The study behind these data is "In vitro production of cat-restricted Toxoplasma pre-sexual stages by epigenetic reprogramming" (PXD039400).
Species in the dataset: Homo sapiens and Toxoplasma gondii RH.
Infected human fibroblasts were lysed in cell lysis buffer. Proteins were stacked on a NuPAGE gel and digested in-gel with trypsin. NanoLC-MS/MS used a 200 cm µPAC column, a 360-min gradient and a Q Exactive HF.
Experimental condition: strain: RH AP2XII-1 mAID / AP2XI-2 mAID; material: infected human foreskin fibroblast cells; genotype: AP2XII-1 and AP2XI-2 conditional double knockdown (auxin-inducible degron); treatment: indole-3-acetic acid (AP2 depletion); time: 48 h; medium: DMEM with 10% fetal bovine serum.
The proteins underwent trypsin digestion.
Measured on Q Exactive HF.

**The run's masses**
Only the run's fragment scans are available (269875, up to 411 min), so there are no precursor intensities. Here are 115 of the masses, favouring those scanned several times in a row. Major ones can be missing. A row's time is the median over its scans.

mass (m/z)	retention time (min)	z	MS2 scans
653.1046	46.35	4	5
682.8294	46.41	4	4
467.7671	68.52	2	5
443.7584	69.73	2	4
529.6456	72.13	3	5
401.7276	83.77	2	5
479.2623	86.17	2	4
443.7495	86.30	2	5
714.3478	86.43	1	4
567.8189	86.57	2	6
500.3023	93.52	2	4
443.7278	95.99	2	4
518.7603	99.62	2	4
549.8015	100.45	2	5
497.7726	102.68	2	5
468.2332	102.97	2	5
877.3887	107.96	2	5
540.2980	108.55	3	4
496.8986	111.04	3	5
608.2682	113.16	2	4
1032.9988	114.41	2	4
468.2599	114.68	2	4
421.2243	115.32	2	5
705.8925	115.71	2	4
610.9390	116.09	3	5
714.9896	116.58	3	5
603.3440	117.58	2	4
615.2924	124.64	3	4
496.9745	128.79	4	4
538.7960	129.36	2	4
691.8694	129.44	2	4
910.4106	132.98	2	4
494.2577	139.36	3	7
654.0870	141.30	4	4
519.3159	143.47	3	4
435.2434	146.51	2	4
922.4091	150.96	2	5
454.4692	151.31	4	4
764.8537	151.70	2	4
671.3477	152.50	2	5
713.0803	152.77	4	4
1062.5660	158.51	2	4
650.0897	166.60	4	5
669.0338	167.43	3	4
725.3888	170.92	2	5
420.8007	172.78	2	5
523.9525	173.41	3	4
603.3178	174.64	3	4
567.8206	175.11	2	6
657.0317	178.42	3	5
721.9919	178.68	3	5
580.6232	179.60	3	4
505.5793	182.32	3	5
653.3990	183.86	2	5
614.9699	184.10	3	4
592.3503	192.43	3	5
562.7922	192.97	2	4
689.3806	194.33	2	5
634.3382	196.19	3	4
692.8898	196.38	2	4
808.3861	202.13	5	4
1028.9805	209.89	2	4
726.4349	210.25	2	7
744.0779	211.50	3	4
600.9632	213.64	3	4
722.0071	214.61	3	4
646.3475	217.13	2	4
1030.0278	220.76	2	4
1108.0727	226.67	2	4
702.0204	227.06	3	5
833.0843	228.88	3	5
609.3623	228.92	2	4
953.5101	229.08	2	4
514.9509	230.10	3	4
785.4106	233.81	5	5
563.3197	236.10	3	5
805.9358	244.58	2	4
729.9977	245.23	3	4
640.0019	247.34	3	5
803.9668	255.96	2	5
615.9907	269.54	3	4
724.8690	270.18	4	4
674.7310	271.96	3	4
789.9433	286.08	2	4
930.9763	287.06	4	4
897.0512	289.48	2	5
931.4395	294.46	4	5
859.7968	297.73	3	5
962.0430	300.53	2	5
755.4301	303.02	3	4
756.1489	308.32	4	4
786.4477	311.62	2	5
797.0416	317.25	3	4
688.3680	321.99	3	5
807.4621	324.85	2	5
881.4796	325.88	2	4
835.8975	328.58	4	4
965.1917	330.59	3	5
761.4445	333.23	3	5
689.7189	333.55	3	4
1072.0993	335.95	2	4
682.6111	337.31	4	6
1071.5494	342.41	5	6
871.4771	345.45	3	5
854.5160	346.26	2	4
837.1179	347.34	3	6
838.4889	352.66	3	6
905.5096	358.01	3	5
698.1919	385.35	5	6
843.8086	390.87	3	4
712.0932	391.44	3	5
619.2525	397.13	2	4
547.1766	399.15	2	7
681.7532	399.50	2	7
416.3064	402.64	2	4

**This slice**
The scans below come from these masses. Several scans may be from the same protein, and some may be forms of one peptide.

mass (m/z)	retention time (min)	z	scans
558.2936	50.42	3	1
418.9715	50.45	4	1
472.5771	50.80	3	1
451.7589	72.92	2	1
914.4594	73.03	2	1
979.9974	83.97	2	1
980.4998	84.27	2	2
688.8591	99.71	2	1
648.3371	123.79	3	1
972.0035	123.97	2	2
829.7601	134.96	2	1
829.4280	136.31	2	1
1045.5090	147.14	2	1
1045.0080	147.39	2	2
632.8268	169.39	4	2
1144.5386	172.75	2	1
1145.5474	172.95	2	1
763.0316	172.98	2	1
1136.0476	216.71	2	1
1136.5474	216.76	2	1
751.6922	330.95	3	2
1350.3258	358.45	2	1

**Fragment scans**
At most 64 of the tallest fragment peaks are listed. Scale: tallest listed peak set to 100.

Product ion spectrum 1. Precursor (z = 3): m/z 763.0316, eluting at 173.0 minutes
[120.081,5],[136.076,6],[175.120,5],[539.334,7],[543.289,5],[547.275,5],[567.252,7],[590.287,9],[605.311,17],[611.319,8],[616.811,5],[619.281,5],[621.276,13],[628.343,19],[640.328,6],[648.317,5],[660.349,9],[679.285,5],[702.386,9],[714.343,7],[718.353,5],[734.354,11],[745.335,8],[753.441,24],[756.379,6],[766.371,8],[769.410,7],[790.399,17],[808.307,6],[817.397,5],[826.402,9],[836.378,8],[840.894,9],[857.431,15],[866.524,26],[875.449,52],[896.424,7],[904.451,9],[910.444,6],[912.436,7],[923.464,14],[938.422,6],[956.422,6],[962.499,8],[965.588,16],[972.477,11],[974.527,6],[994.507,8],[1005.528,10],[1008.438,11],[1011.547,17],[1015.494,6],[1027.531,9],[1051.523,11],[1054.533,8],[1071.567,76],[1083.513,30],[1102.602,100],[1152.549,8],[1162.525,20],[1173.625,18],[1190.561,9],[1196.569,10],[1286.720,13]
Matched peaks: [(547.275, "y5"), (660.349, "y6"), (875.449, "y8"), (974.527, "y9"), (1071.567, "y10"), (857.431, "y8-H2O"), (1054.533, "y10-NH3"), (640.328, "internal-PVNTLD"), (120.081, "imm. F")]
Peptide candidates:
#1 FTC(cam)FLGTM(ox)QNPVNTLDEGVK	90%
From: Ubiquitin carboxyl-terminal hydrolase (BN1205_095190, B9PJX3, Toxoplasma gondii)

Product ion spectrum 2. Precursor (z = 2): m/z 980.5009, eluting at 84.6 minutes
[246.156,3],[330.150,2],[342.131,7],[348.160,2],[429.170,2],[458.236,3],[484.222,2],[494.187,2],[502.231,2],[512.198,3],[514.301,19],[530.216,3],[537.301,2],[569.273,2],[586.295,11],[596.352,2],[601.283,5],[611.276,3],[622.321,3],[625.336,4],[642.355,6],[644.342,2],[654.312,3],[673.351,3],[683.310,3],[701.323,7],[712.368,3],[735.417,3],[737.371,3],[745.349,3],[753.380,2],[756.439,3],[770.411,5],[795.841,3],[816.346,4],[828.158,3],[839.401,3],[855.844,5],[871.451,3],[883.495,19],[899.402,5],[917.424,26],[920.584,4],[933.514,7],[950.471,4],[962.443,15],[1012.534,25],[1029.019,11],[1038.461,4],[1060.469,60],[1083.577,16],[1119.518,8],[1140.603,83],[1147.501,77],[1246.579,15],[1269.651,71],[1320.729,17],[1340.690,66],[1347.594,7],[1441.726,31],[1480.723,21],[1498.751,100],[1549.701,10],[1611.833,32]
Matched peaks: [(514.301, "y4"), (642.355, "y5"), (770.411, "y6"), (883.495, "y7"), (1012.534, "y8"), (1083.577, "y9"), (1140.603, "y10"), (1269.651, "y11"), (1340.690, "y12"), (1441.726, "y13"), (1498.751, "y14"), (1611.833, "y15"), (348.160, "b3"), (625.336, "y5-NH3"), (753.380, "y6-NH3"), (712.368, "y13-H2O^2"), (1480.723, "y14-H2O"), (330.150, "b3-H2O")]
Peptide candidates:
#1 VTM(ox)LGTAEGAELQQPLER via the M+1 peak	99%
From: Ubiquitin carboxyl-terminal hydrolase (BN1205_095190, B9PJX3, Toxoplasma gondii)

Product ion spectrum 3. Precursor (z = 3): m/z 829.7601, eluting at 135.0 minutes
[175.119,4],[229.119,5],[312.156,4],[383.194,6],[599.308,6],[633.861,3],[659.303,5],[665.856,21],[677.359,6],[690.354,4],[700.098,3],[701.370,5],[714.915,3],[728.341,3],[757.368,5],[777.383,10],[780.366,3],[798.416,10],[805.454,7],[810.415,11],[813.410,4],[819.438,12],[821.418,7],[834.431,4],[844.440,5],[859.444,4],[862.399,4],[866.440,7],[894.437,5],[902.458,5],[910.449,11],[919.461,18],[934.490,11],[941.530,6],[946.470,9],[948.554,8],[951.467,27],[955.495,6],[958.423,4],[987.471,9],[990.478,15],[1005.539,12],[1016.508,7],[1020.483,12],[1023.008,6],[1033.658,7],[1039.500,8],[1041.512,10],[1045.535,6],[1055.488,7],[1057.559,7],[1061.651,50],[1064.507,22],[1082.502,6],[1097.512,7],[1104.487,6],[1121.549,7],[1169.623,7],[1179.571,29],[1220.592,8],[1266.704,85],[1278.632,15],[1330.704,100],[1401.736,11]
Matched peaks: [(175.119, "y1"), (677.359, "y5"), (805.454, "y6"), (934.490, "y7"), (1005.539, "y8"), (1330.704, "y11"), (665.856, "y11^2"), (1401.736, "y12"), (701.370, "y12^2"), (951.467, "y18^2"), (229.119, "b2"), (1266.704, "y11-CH4SO"), (821.418, "y15-H2O^2"), (1064.507, "y21-NH3^2"), (810.415, "b9-NH3"), (866.440, "b10-H2O")]
Peptide candidates:
#1 IDLTAAGNAGSNAPLDAEKEM(ox)LLR via the M+1 peak	80%
#2 IDLTAAGN(deam)AGSNAPLDAEKEM(ox)LLR	5%
#3 another sequence or form	15%
The extra dalton could be deamidation or an isotope peak.
From: Ubiquitin carboxyl-terminal hydrolase (BN1205_095190, B9PJX3, Toxoplasma gondii)

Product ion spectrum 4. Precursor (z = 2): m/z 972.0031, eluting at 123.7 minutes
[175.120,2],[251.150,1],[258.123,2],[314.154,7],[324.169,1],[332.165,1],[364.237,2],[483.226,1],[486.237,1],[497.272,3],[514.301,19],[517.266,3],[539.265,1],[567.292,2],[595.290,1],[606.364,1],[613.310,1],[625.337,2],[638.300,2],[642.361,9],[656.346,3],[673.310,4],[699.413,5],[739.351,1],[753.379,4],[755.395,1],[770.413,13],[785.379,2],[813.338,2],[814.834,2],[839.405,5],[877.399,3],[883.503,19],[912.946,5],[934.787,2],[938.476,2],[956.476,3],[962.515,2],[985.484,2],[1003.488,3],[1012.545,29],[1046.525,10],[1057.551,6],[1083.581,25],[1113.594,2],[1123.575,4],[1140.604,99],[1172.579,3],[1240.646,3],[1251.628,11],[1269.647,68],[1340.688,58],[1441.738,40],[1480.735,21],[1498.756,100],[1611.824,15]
Matched peaks: [(175.120, "y1"), (514.301, "y4"), (642.361, "y5"), (770.413, "y6"), (883.503, "y7"), (1012.545, "y8"), (1083.581, "y9"), (1140.604, "y10"), (1269.647, "y11"), (1340.688, "y12"), (1441.738, "y13"), (1498.756, "y14"), (332.165, "b3"), (497.272, "y4-NH3"), (625.337, "y5-NH3"), (1123.575, "y10-NH3"), (1251.628, "y11-H2O"), (1480.735, "y14-H2O"), (314.154, "b3-H2O"), (656.346, "b7-H2O")]
Peptide candidates:
#1 VTMLGTAEGAELQQPLER	99%
From: Ubiquitin carboxyl-terminal hydrolase (BN1205_095190, B9PJX3, Toxoplasma gondii)

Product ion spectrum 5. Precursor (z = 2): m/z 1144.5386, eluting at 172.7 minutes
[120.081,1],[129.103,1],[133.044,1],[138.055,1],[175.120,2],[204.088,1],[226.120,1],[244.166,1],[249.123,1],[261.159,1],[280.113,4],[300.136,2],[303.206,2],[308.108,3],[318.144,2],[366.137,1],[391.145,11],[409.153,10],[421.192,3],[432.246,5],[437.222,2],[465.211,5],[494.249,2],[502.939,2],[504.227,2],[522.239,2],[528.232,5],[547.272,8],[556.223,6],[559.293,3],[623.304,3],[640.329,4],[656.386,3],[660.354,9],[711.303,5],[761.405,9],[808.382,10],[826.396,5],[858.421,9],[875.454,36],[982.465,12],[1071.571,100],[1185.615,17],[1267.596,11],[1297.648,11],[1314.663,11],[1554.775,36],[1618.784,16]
Matched peaks: [(303.206, "y3"), (432.246, "y4"), (547.272, "y5"), (660.354, "y6"), (761.405, "y7"), (875.454, "y8"), (1071.571, "y10"), (1185.615, "y11"), (1618.784, "y15"), (249.123, "b2"), (409.153, "b3"), (556.223, "b4"), (129.103, "y1-H2O"), (858.421, "y8-NH3"), (1554.775, "y15-CH4SO"), (391.145, "b3-H2O"), (528.232, "a4"), (261.159, "internal-FL"), (280.113, "internal-C(cam)F-CO"), (308.108, "internal-C(cam)F"), (421.192, "internal-C(cam)FL"), (522.239, "internal-TC(cam)FL"), (640.329, "internal-PVNTLD"), (120.081, "imm. F"), (133.044, "imm. C(cam)")]
Peptide candidates:
#1 FTC(cam)FLGTM(ox)QNPVNTLDEGVK via the M+1 peak	95%
From: Ubiquitin carboxyl-terminal hydrolase (BN1205_095190, B9PJX3, Toxoplasma gondii)

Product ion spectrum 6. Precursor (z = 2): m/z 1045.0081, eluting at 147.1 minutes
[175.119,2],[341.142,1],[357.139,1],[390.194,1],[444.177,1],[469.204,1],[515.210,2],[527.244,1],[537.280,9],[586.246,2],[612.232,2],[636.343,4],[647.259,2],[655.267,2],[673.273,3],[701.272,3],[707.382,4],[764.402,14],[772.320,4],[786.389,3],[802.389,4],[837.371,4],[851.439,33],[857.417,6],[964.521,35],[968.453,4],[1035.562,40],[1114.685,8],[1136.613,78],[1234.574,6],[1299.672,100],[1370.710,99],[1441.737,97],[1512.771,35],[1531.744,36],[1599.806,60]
Matched peaks: [(175.119, "y1"), (537.280, "y5"), (636.343, "y6"), (707.382, "y7"), (764.402, "y8"), (851.439, "y9"), (964.521, "y10"), (1035.562, "y11"), (1136.613, "y12"), (1299.672, "y13"), (1370.710, "y14"), (1441.737, "y15"), (1512.771, "y16"), (1599.806, "y17"), (647.259, "b7"), (701.272, "b8-NH3"), (772.320, "b9-NH3")]
Peptide candidates:
#1 NSTGESAAAYTALSGAVGAAYR via the M+1 peak	99%
From: Ubiquitin carboxyl-terminal hydrolase (BN1205_095190, B9PJX3, Toxoplasma gondii)

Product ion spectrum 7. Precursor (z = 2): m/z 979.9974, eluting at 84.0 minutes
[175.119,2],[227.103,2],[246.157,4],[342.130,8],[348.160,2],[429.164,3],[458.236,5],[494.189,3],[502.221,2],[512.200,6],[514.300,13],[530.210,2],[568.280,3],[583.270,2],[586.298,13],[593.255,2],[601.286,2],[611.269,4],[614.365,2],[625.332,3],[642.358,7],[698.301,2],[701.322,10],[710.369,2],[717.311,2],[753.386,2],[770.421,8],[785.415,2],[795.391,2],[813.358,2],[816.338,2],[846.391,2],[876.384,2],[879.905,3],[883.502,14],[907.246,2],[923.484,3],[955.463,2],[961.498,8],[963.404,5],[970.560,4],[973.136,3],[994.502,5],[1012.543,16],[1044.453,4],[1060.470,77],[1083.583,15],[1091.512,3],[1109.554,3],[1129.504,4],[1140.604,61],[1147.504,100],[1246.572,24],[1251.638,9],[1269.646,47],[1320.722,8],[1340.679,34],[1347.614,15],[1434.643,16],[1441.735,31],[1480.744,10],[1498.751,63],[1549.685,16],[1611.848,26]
Against scan 4, this peptide measures about 15.99 Da heavier. Shared peaks include scan 4's y7, y8, y9, y10, y11, y12, y13 and y14. Shifted by that mass: scan 4's b3 to 348.160.
Matched peaks: [(175.119, "y1"), (514.300, "y4"), (642.358, "y5"), (770.421, "y6"), (883.502, "y7"), (1012.543, "y8"), (1083.583, "y9"), (1140.604, "y10"), (1269.646, "y11"), (1340.679, "y12"), (1441.735, "y13"), (1498.751, "y14"), (1611.848, "y15"), (348.160, "b3"), (625.332, "y5-NH3"), (753.386, "y6-NH3"), (1251.638, "y11-H2O"), (1480.744, "y14-H2O")]
Peptide candidates:
#1 VTM(ox)LGTAEGAELQQPLER	99%
From: Ubiquitin carboxyl-terminal hydrolase (BN1205_095190, B9PJX3, Toxoplasma gondii)
Looks chimeric with: ALPEDSTVSPFDDQPDAR (2+, m/z 980.45): y2 246.157, y4 458.236, y5 586.298, y6 701.322, y9 1060.470, y10 1147.504, y11 1246.572, y12 1347.614, y14 1549.685

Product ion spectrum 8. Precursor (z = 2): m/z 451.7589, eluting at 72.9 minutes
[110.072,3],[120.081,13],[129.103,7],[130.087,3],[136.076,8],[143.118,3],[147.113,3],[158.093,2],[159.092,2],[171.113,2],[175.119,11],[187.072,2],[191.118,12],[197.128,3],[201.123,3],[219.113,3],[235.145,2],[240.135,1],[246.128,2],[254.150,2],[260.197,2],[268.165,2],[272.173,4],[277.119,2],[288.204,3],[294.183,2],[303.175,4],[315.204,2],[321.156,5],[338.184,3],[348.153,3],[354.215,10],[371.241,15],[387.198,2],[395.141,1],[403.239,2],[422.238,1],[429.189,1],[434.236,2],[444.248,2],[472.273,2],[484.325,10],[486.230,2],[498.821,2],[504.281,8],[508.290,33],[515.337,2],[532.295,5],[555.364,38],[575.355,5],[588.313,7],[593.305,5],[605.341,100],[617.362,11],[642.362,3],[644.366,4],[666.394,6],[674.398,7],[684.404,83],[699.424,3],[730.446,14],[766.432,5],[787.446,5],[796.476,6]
Matched peaks: [(175.119, "y1"), (371.241, "y3"), (484.325, "y4"), (555.364, "y5"), (684.404, "y6"), (219.113, "b2"), (348.153, "b3"), (158.093, "y1-NH3"), (354.215, "y3-NH3"), (666.394, "y6-H2O"), (191.118, "a2"), (197.128, "internal-PV"), (277.119, "internal-FE"), (120.081, "imm. F")]
Peptide candidates:
#1 AFEALPVR	99%
From: Ubiquitin carboxyl-terminal hydrolase (BN1205_095190, B9PJX3, Toxoplasma gondii)

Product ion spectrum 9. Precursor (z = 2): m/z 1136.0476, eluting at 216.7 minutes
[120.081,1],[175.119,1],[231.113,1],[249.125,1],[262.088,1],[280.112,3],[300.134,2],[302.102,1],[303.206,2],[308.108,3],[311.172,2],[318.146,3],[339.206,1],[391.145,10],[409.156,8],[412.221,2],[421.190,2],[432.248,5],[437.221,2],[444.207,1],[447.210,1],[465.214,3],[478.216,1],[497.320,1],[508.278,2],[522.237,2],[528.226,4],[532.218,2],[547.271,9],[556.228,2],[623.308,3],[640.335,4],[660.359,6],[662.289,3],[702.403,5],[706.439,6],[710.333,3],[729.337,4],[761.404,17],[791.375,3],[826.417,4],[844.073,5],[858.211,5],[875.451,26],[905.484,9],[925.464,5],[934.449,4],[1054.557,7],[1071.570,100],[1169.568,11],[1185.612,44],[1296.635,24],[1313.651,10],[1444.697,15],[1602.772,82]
Against scan 1, this peptide measures about 15.99 Da lighter. The peaks in common include that scan's y5, y6, y8 and y10.
Matched peaks: [(303.206, "y3"), (432.248, "y4"), (547.271, "y5"), (660.359, "y6"), (761.404, "y7"), (875.451, "y8"), (1071.570, "y10"), (1185.612, "y11"), (1313.651, "y12"), (1444.697, "y13"), (1602.772, "y15"), (249.125, "b2"), (409.156, "b3"), (556.228, "b4"), (1054.557, "y10-NH3"), (1296.635, "y12-NH3"), (231.113, "b2-H2O"), (391.145, "b3-H2O"), (528.226, "a4"), (262.088, "internal-TC(cam)"), (280.112, "internal-C(cam)F-CO"), (308.108, "internal-C(cam)F"), (311.172, "internal-NPV"), (412.221, "internal-PVNT"), (421.190, "internal-C(cam)FL"), (444.207, "internal-NTLD"), (478.216, "internal-C(cam)FLG"), (522.237, "internal-TC(cam)FL"), (640.335, "internal-PVNTLD"), (120.081, "imm. F")]
Peptide candidates:
#1 FTC(cam)FLGTMQNPVNTLDEGVK	99%
From: Ubiquitin carboxyl-terminal hydrolase (BN1205_095190, B9PJX3, Toxoplasma gondii)

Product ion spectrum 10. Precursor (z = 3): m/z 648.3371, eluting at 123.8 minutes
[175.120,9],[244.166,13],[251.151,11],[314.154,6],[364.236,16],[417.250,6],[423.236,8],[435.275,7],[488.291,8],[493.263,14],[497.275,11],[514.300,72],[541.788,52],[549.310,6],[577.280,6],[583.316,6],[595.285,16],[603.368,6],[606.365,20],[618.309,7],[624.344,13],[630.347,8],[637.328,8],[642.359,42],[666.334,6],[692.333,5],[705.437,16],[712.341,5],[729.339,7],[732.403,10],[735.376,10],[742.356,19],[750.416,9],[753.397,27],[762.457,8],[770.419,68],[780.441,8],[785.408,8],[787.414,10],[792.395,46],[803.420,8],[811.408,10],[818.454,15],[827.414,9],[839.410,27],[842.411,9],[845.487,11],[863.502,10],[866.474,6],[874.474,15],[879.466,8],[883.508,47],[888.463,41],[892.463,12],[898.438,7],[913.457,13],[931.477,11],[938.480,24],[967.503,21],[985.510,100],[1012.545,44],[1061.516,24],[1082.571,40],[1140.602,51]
The same neutral mass as scan 4, in a different charge state and at about the same time. The peaks in common include that scan's y1, y4, y5, y6, y7, y8 and y10.
Matched peaks: [(175.120, "y1"), (417.250, "y3"), (514.300, "y4"), (642.359, "y5"), (770.419, "y6"), (883.508, "y7"), (1012.545, "y8"), (1140.602, "y10"), (497.275, "y4-NH3"), (624.344, "y5-H2O"), (753.397, "y6-NH3"), (866.474, "y7-NH3"), (314.154, "b3-H2O"), (842.411, "b9-H2O"), (913.457, "b10-H2O")]
Peptide candidates:
#1 VTMLGTAEGAELQQPLER	90%
From: Ubiquitin carboxyl-terminal hydrolase (BN1205_095190, B9PJX3, Toxoplasma gondii)
Looks chimeric with: LHIIEVGTPPTGNQPFPK (3+, m/z 649.03): y2 244.166, b2 251.151, b3 364.236, y4 488.291, b5 606.365, b6 705.437, b7 762.457, y7 787.414, b8 863.502, y8 888.463, y9 985.510, y10 1082.571

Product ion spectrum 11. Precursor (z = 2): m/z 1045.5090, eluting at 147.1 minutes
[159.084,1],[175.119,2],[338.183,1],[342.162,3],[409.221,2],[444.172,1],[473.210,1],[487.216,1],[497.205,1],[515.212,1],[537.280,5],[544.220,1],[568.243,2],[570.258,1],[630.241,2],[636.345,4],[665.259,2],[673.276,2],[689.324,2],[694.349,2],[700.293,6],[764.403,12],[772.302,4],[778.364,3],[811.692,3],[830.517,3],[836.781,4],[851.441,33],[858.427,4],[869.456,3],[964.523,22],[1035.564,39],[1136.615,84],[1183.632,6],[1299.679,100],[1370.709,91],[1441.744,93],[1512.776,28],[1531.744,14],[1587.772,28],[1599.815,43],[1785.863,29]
Matched peaks: [(175.119, "y1"), (338.183, "y2"), (409.221, "y3"), (537.280, "y5"), (636.345, "y6"), (764.403, "y8"), (851.441, "y9"), (964.523, "y10"), (1035.564, "y11"), (1136.615, "y12"), (1299.679, "y13"), (1370.709, "y14"), (1441.744, "y15"), (1512.776, "y16"), (1599.815, "y17"), (1785.863, "y19"), (630.241, "b7-NH3"), (700.293, "b8-H2O"), (772.302, "b9-NH3")]
Peptide candidates:
#1 NSTGESAAAYTALSGAVGAAYR via the M+2 peak	99%
From: Ubiquitin carboxyl-terminal hydrolase (BN1205_095190, B9PJX3, Toxoplasma gondii)

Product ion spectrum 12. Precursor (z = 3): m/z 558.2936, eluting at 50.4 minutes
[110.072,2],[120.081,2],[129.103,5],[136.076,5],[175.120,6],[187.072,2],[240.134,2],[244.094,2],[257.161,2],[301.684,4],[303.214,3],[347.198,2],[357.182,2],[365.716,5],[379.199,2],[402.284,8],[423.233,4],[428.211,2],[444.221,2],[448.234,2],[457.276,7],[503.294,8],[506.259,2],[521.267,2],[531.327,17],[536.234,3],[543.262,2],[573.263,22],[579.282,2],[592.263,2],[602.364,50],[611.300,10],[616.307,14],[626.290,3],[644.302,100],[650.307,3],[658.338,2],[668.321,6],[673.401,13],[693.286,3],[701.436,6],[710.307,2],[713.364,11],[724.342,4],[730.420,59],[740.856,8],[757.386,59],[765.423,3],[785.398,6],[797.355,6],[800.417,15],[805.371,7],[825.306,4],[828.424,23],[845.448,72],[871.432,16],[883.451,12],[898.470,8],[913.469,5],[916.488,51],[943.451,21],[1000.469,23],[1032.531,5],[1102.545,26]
Matched peaks: [(175.120, "y1"), (303.214, "y2"), (402.284, "y3"), (531.327, "y4"), (602.364, "y5"), (301.684, "y5^2"), (673.401, "y6"), (730.420, "y7"), (365.716, "y7^2"), (845.448, "y8"), (423.233, "y8^2"), (916.488, "y9"), (444.221, "b4"), (573.263, "b5"), (644.302, "b6"), (757.386, "b7"), (379.199, "b7^2"), (828.424, "b8"), (943.451, "b9"), (1000.469, "b10"), (257.161, "y4-H2O^2"), (898.470, "y9-H2O"), (626.290, "b6-H2O"), (616.307, "a6"), (187.072, "internal-GE"), (244.094, "internal-ADG")]
Peptide candidates:
#1 TRGEEALADGAAEVKR	99%
From: Ubiquitin carboxyl-terminal hydrolase (BN1205_095190, B9PJX3, Toxoplasma gondii)

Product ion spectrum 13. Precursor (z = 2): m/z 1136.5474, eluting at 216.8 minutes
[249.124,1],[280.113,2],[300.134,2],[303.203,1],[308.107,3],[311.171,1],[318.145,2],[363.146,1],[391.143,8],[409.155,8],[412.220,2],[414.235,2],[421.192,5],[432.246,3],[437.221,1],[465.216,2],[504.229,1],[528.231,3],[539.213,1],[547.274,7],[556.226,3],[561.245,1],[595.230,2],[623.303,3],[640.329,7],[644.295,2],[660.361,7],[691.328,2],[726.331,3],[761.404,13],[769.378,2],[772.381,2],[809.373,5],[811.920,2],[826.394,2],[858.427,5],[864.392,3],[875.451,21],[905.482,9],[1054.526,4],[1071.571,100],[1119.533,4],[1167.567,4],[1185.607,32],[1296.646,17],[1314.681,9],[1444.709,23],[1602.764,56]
Matched peaks: [(303.203, "y3"), (432.246, "y4"), (547.274, "y5"), (660.361, "y6"), (761.404, "y7"), (875.451, "y8"), (1071.571, "y10"), (1185.607, "y11"), (1444.709, "y13"), (1602.764, "y15"), (858.427, "y16^2"), (249.124, "b2"), (409.155, "b3"), (556.226, "b4"), (726.331, "b6"), (414.235, "y4-H2O"), (1296.646, "y12-NH3"), (391.143, "b3-H2O"), (809.373, "b7-H2O"), (528.231, "a4"), (280.113, "internal-C(cam)F-CO"), (308.107, "internal-C(cam)F"), (311.171, "internal-NPV"), (412.220, "internal-PVNT"), (421.192, "internal-C(cam)FL"), (640.329, "internal-PVNTLD")]
Peptide candidates:
#1 FTC(cam)FLGTMQNPVNTLDEGVK via the M+1 peak	99%
From: Ubiquitin carboxyl-terminal hydrolase (BN1205_095190, B9PJX3, Toxoplasma gondii)

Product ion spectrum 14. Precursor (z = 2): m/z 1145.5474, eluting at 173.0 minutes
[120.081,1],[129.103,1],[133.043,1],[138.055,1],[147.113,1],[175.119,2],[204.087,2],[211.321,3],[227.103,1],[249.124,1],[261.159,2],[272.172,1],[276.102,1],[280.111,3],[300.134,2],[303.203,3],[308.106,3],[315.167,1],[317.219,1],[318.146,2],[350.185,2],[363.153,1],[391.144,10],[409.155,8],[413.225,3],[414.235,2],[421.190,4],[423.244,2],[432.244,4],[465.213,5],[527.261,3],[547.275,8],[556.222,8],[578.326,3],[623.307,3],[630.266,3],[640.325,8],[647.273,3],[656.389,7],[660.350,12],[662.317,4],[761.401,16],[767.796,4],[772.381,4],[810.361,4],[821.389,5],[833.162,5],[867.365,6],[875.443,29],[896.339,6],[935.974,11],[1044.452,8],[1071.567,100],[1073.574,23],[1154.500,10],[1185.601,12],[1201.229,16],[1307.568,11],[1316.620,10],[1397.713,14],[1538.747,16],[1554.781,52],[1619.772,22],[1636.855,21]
Matched peaks: [(147.113, "y1"), (303.203, "y3"), (432.244, "y4"), (547.275, "y5"), (660.350, "y6"), (761.401, "y7"), (875.443, "y8"), (1071.567, "y10"), (1185.601, "y11"), (249.124, "b2"), (409.155, "b3"), (556.222, "b4"), (129.103, "y1-H2O"), (414.235, "y4-H2O"), (772.381, "y14-H2O^2"), (1554.781, "y15-CH4SO"), (391.144, "b3-H2O"), (261.159, "internal-FL"), (276.102, "internal-M(ox)Q"), (280.111, "internal-C(cam)F-CO"), (308.106, "internal-C(cam)F"), (315.167, "internal-VNT"), (421.190, "internal-C(cam)FL"), (640.325, "internal-PVNTLD"), (120.081, "imm. F"), (133.043, "imm. C(cam)")]
Peptide candidates:
#1 FTC(cam)FLGTM(ox)QNPVNTLDEGVK via the M+3 peak	65%
#2 FTC(cam)FLGTM(ox)Q(deam)NPVNTLDEGVK via the M+2 peak	25%
#3 FTC(cam)FLGTM(ox)QN(deam)PVNTLDEGVK via the M+2 peak	5%
The extra dalton could be deamidation or an isotope peak.
From: Ubiquitin carboxyl-terminal hydrolase (BN1205_095190, B9PJX3, Toxoplasma gondii)

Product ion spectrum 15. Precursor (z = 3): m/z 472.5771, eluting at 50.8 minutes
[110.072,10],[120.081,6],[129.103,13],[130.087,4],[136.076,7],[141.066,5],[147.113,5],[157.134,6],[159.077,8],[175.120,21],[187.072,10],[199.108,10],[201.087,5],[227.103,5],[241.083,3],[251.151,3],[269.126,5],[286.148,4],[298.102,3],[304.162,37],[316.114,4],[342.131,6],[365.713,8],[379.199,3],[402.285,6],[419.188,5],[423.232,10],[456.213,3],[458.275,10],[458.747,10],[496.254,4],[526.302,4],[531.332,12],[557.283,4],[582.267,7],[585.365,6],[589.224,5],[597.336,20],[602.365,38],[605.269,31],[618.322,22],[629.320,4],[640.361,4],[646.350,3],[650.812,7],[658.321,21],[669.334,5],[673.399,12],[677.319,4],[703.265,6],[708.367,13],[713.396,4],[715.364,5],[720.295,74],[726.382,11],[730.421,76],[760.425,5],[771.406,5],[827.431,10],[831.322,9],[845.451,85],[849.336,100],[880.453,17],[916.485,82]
Compared with scan 12, the neutral mass is about 257.15 Da lighter. Recurring here: scan 12's y4, y5, y6, y7, y7^2, y8, y8^2 and y9. Shifted by that mass: scan 12's b4 to 187.072 (b2 here), b5 to 316.114 (b3 here).
Matched peaks: [(175.120, "y1"), (402.285, "y3"), (531.332, "y4"), (602.365, "y5"), (673.399, "y6"), (730.421, "y7"), (365.713, "y7^2"), (845.451, "y8"), (423.232, "y8^2"), (916.485, "y9"), (458.747, "y9^2"), (187.072, "b2"), (316.114, "b3"), (713.396, "y7-NH3"), (827.431, "y8-H2O"), (298.102, "b3-H2O"), (159.077, "a2"), (708.367, "precursor^2"), (201.087, "internal-EA")]
Peptide candidates:
#1 GEEALADGAAEVKR	99%
From: Ubiquitin carboxyl-terminal hydrolase (BN1205_095190, B9PJX3, Toxoplasma gondii)

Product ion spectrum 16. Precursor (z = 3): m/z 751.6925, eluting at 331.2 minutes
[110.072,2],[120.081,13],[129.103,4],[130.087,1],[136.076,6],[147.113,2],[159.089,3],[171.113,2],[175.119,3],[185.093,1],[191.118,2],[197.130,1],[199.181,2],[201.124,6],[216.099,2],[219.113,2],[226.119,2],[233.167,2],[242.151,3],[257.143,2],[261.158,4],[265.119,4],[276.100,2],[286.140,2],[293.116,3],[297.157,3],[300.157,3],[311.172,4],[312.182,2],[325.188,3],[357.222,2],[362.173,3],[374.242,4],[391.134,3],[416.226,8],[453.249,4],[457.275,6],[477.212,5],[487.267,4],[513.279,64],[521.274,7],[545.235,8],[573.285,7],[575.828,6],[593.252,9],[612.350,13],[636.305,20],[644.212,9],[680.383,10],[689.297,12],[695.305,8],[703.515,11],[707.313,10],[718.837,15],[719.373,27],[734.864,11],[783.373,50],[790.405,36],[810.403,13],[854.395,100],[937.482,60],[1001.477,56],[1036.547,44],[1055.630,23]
Matched peaks: [(147.113, "y1"), (374.242, "y3"), (521.274, "y4"), (636.305, "y5"), (783.373, "y6"), (854.395, "y7"), (1001.477, "y8"), (293.116, "b2"), (593.252, "b5"), (707.313, "b6"), (129.103, "y1-H2O"), (130.087, "y1-NH3"), (457.275, "y4-CH4SO"), (719.373, "y6-CH4SO"), (937.482, "y8-CH4SO"), (689.297, "b6-H2O"), (265.119, "a2"), (286.140, "internal-VDA"), (300.157, "internal-DAL"), (362.173, "internal-FVD"), (120.081, "imm. F"), (136.076, "imm. Y")]
Peptide candidates:
#1 YEQATNFVDALFAFDM(ox)QVK	99%
From: Ubiquitin carboxyl-terminal hydrolase (BN1205_095190, B9PJX3, Toxoplasma gondii)

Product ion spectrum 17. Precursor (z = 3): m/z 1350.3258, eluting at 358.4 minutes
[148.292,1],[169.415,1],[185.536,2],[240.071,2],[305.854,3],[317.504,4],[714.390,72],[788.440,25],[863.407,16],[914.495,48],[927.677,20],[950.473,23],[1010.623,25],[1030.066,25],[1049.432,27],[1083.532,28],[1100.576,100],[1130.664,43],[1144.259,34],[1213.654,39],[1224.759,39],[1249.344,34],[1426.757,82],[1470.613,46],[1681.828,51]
Matched peaks: [(714.390, "y6"), (914.495, "y8"), (1100.576, "y10"), (1213.654, "y11"), (1426.757, "y13"), (1083.532, "y10-NH3")]
Peptide candidates:
#1 KAAAGPGGLGGGFM(ox)QQDAEEC(cam)LSC(cam)LVNVLGESLPISQNR via the M+2 peak	50%
#2 KAAAGP(ox)GGLGGGFMQQDAEEC(cam)LSC(cam)LVNVLGESLPISQNR via the M+2 peak	10%
#3 another sequence or form	40%
The fragments leave the site open.
From: Ubiquitin carboxyl-terminal hydrolase (BN1205_095190, B9PJX3, Toxoplasma gondii), if the peptide is right

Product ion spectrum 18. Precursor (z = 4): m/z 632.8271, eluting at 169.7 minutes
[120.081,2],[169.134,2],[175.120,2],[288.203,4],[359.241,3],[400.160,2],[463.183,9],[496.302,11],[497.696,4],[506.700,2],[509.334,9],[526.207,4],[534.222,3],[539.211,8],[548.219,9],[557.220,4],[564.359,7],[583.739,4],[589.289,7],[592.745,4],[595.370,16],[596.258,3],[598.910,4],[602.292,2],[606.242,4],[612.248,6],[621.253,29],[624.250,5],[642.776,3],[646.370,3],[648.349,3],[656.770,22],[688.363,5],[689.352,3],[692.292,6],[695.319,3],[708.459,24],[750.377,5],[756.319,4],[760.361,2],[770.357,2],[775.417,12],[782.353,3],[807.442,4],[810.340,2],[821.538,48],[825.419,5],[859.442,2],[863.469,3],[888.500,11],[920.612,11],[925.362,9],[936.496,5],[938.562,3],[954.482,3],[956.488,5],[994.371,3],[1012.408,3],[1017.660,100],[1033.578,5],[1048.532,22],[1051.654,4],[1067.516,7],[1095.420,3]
Matched peaks: [(175.120, "y1"), (288.203, "y2"), (359.241, "y3"), (496.302, "y4"), (595.370, "y5"), (708.459, "y6"), (821.538, "y7"), (920.612, "y8"), (1017.660, "y9"), (509.334, "y9^2"), (400.160, "b3"), (624.250, "b5"), (810.340, "b6"), (925.362, "b7"), (463.183, "b7^2"), (1012.408, "b8"), (506.700, "b8^2"), (557.220, "b9^2"), (592.745, "b10^2"), (621.253, "b11^2"), (656.770, "b12^2"), (692.292, "b13^2"), (756.319, "b14^2"), (606.242, "b5-H2O"), (994.371, "b8-H2O"), (497.696, "b8-H2O^2"), (1095.420, "b9-H2O"), (548.219, "b9-H2O^2"), (583.739, "b10-H2O^2"), (612.248, "b11-H2O^2"), (596.258, "a5"), (526.207, "internal-SHWD"), (120.081, "imm. F")]
Peptide candidates:
#1 DFHSHWDSTAGAAQPVLLVHALR	99%
From: Ubiquitin carboxyl-terminal hydrolase (BN1205_095190, B9PJX3, Toxoplasma gondii)

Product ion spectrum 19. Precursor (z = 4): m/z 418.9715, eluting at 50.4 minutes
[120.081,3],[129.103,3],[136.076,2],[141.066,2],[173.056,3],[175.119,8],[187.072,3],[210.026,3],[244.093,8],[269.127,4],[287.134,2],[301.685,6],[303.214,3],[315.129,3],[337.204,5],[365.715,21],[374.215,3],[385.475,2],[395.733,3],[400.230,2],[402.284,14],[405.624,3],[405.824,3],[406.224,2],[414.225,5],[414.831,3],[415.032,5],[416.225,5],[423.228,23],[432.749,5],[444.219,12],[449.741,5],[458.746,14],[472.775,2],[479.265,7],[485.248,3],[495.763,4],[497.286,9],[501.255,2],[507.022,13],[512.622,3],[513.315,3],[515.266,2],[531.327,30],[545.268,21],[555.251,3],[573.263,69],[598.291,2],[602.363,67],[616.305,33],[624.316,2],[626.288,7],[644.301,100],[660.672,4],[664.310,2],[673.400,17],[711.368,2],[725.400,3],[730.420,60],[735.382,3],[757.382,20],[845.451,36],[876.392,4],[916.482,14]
Same neutral mass as scan 12, in a different charge state and at about the same time. Shared peaks include that scan's y5, y5^2, y6, y7, y7^2, y8, y8^2 and y9.
Matched peaks: [(175.119, "y1"), (303.214, "y2"), (402.284, "y3"), (531.327, "y4"), (602.363, "y5"), (301.685, "y5^2"), (673.400, "y6"), (337.204, "y6^2"), (730.420, "y7"), (365.715, "y7^2"), (845.451, "y8"), (423.228, "y8^2"), (916.482, "y9"), (458.746, "y9^2"), (444.219, "b4"), (573.263, "b5"), (287.134, "b5^2"), (644.301, "b6"), (757.382, "b7"), (513.315, "y4-H2O"), (414.225, "y8-H2O^2"), (449.741, "y9-H2O^2"), (555.251, "b5-H2O"), (626.288, "b6-H2O"), (416.225, "a4"), (545.268, "a5"), (616.305, "a6"), (173.056, "internal-DG"), (187.072, "internal-GE"), (244.093, "internal-ADG"), (315.129, "internal-ADGA")]
Peptide candidates:
#1 TRGEEALADGAAEVKR	99%
From: Ubiquitin carboxyl-terminal hydrolase (BN1205_095190, B9PJX3, Toxoplasma gondii)

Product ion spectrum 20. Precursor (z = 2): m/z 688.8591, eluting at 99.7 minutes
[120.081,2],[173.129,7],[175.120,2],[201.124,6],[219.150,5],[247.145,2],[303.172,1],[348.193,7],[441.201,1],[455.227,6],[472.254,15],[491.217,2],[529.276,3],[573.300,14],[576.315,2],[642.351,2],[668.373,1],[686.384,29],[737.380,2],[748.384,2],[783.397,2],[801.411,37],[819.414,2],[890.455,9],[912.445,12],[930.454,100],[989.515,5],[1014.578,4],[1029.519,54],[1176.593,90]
Matched peaks: [(175.120, "y1"), (472.254, "y4"), (573.300, "y5"), (686.384, "y6"), (801.411, "y7"), (930.454, "y8"), (1029.519, "y9"), (1176.593, "y10"), (201.124, "b2"), (348.193, "b3"), (455.227, "y4-NH3"), (668.373, "y6-H2O"), (783.397, "y7-H2O"), (912.445, "y8-H2O"), (173.129, "a2"), (219.150, "internal-VF-CO"), (247.145, "internal-VF"), (491.217, "internal-FVED"), (120.081, "imm. F")]
Peptide candidates:
#1 TVFVEDLTPAER	99%
From: Ubiquitin carboxyl-terminal hydrolase (BN1205_095190, B9PJX3, Toxoplasma gondii)

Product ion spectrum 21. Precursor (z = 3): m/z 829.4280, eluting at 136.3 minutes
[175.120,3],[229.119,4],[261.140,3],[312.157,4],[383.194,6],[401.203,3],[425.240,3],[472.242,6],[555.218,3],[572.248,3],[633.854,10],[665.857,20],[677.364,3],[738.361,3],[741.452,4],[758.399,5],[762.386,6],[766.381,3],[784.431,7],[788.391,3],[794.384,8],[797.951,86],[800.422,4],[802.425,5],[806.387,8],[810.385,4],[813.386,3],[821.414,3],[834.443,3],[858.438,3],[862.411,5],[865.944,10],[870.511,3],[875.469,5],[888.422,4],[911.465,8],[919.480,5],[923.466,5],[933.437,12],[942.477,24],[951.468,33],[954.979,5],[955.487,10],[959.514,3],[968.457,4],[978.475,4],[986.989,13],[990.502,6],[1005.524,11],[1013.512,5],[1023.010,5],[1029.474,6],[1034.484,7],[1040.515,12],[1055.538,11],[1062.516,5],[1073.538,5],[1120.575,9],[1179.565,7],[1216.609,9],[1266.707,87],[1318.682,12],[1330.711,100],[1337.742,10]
Matched peaks: [(175.120, "y1"), (677.364, "y5"), (1005.524, "y8"), (1120.575, "y9"), (1330.711, "y11"), (665.857, "y11^2"), (758.399, "y13^2"), (865.944, "y16^2"), (951.468, "y18^2"), (986.989, "y19^2"), (229.119, "b2"), (870.511, "y7-CH4SO"), (1216.609, "y10-NH3"), (1266.707, "y11-CH4SO"), (633.854, "y11-CH4SO^2"), (1337.742, "y12-CH4SO"), (821.414, "y15-H2O^2"), (919.480, "y18-CH4SO^2"), (942.477, "y18-H2O^2"), (978.475, "y19-NH3^2"), (1013.512, "y20-H2O^2"), (425.240, "b4-H2O"), (810.385, "b9-NH3"), (1034.484, "b21-H2O^2"), (401.203, "internal-DLTA")]
Peptide candidates:
#1 IDLTAAGNAGSNAPLDAEKEM(ox)LLR	90%
From: Ubiquitin carboxyl-terminal hydrolase (BN1205_095190, B9PJX3, Toxoplasma gondii)

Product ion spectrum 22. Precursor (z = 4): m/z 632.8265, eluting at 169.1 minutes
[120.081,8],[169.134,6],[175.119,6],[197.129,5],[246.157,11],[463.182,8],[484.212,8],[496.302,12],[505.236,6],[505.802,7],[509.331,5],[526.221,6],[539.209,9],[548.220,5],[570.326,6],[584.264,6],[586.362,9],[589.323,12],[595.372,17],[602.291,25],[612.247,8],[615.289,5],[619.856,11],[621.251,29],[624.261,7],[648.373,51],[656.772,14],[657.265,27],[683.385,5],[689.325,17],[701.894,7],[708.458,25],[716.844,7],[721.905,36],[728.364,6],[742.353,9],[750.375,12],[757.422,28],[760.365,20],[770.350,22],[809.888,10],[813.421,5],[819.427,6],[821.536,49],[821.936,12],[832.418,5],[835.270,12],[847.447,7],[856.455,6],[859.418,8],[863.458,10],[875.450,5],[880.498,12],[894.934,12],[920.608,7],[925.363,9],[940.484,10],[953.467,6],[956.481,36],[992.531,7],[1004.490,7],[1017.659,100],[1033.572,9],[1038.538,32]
Same precursor as scan 18. Recurring here: that scan's y1, y4, y5, y6, y7, y8, y9 and y9^2.
Matched peaks: [(175.119, "y1"), (496.302, "y4"), (595.372, "y5"), (708.458, "y6"), (821.536, "y7"), (920.608, "y8"), (1017.659, "y9"), (509.331, "y9^2"), (624.261, "b5"), (925.363, "b7"), (463.182, "b7^2"), (621.251, "b11^2"), (656.772, "b12^2"), (548.220, "b9-H2O^2"), (612.247, "b11-H2O^2"), (120.081, "imm. F")]
Peptide candidates:
#1 DFHSHWDSTAGAAQPVLLVHALR	99%
From: Ubiquitin carboxyl-terminal hydrolase (BN1205_095190, B9PJX3, Toxoplasma gondii)

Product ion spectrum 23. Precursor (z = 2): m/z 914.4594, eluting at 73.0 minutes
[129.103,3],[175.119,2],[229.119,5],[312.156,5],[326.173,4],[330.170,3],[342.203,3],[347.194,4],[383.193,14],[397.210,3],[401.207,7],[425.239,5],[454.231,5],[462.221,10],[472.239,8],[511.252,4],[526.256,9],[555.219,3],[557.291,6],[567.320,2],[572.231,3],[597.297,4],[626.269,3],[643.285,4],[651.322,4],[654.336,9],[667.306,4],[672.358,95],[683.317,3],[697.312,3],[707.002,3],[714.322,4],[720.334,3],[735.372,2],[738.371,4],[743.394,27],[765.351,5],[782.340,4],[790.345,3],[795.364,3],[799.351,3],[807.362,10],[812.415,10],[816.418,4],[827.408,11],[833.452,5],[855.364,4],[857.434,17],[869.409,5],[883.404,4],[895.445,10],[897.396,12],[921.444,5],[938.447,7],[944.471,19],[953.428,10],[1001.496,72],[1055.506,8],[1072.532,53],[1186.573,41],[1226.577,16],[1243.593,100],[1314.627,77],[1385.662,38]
Relative to scan 21, the neutral mass is about 658.36 Da lighter. The peaks in common include scan 21's b2. Shifted by that mass: scan 21's y9 to 462.221 (y4 here), y11 to 672.358 (y6 here).
Matched peaks: [(347.194, "y3"), (462.221, "y4"), (672.358, "y6"), (743.394, "y7"), (857.434, "y8"), (944.471, "y9"), (1001.496, "y10"), (1072.532, "y11"), (1186.573, "y12"), (1243.593, "y13"), (1314.627, "y14"), (1385.662, "y15"), (229.119, "b2"), (342.203, "b3"), (129.103, "y1-H2O"), (330.170, "y3-NH3"), (557.291, "y5-H2O"), (1055.506, "y11-NH3"), (1226.577, "y13-NH3"), (425.239, "b4-H2O"), (567.320, "b6-H2O"), (326.173, "internal-PLD"), (397.210, "internal-APLD"), (526.256, "internal-PLDAE")]
Peptide candidates:
#1 IDLTAAGNAGSNAPLDAEK	99%
From: Ubiquitin carboxyl-terminal hydrolase (BN1205_095190, B9PJX3, Toxoplasma gondii)

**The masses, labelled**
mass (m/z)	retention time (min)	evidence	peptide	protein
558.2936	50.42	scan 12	TRGEEALADGAAEVKR	Ubiquitin carboxyl-terminal hydrolase (B9PJX3)
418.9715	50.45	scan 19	TRGEEALADGAAEVKR	Ubiquitin carboxyl-terminal hydrolase (B9PJX3)
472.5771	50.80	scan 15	GEEALADGAAEVKR	Ubiquitin carboxyl-terminal hydrolase (B9PJX3)
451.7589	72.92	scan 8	AFEALPVR	Ubiquitin carboxyl-terminal hydrolase (B9PJX3)
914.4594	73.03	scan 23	IDLTAAGNAGSNAPLDAEK	Ubiquitin carboxyl-terminal hydrolase (B9PJX3)
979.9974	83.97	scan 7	VTM(ox)LGTAEGAELQQPLER	Ubiquitin carboxyl-terminal hydrolase (B9PJX3)
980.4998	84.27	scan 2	VTM(ox)LGTAEGAELQQPLER via the M+1 peak	Ubiquitin carboxyl-terminal hydrolase (B9PJX3)
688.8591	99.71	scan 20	TVFVEDLTPAER	Ubiquitin carboxyl-terminal hydrolase (B9PJX3)
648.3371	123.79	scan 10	VTMLGTAEGAELQQPLER	Ubiquitin carboxyl-terminal hydrolase (B9PJX3)
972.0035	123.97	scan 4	VTMLGTAEGAELQQPLER	Ubiquitin carboxyl-terminal hydrolase (B9PJX3)
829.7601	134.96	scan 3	IDLTAAGNAGSNAPLDAEKEM(ox)LLR via the M+1 peak (uncertain)	Ubiquitin carboxyl-terminal hydrolase (B9PJX3)
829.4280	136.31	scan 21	IDLTAAGNAGSNAPLDAEKEM(ox)LLR	Ubiquitin carboxyl-terminal hydrolase (B9PJX3)
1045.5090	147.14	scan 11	NSTGESAAAYTALSGAVGAAYR via the M+2 peak	Ubiquitin carboxyl-terminal hydrolase (B9PJX3)
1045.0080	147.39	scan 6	NSTGESAAAYTALSGAVGAAYR via the M+1 peak	Ubiquitin carboxyl-terminal hydrolase (B9PJX3)
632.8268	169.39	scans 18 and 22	DFHSHWDSTAGAAQPVLLVHALR	Ubiquitin carboxyl-terminal hydrolase (B9PJX3)
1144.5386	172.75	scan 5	FTC(cam)FLGTM(ox)QNPVNTLDEGVK via the M+1 peak	Ubiquitin carboxyl-terminal hydrolase (B9PJX3)
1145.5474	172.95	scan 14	FTC(cam)FLGTM(ox)QNPVNTLDEGVK via the M+3 peak (uncertain)	Ubiquitin carboxyl-terminal hydrolase (B9PJX3)
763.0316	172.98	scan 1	FTC(cam)FLGTM(ox)QNPVNTLDEGVK	Ubiquitin carboxyl-terminal hydrolase (B9PJX3)
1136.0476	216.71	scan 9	FTC(cam)FLGTMQNPVNTLDEGVK	Ubiquitin carboxyl-terminal hydrolase (B9PJX3)
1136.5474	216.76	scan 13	FTC(cam)FLGTMQNPVNTLDEGVK via the M+1 peak	Ubiquitin carboxyl-terminal hydrolase (B9PJX3)
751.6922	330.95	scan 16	YEQATNFVDALFAFDM(ox)QVK	Ubiquitin carboxyl-terminal hydrolase (B9PJX3)
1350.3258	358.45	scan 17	KAAAGPGGLGGGFM(ox)QQDAEEC(cam)LSC(cam)LVNVLGESLPISQNR via the M+2 peak (only a guess)	Ubiquitin carboxyl-terminal hydrolase (B9PJX3), if the peptide is right

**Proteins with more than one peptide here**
- Scans 1, 2, 3, 4, 5, 6, 7, 8, 9, 10, 11, 12, 13, 14, 15, 16, 18, 19, 20, 21, 22 and 23: 11 peptides of Ubiquitin carboxyl-terminal hydrolase (BN1205_095190, B9PJX3, Toxoplasma gondii). These scans cover residues 71-100, 148-169, 176-198, 247-273, 277-292, 298-317 and 325-348 of its 607 residues. Scan 17 may belong here too.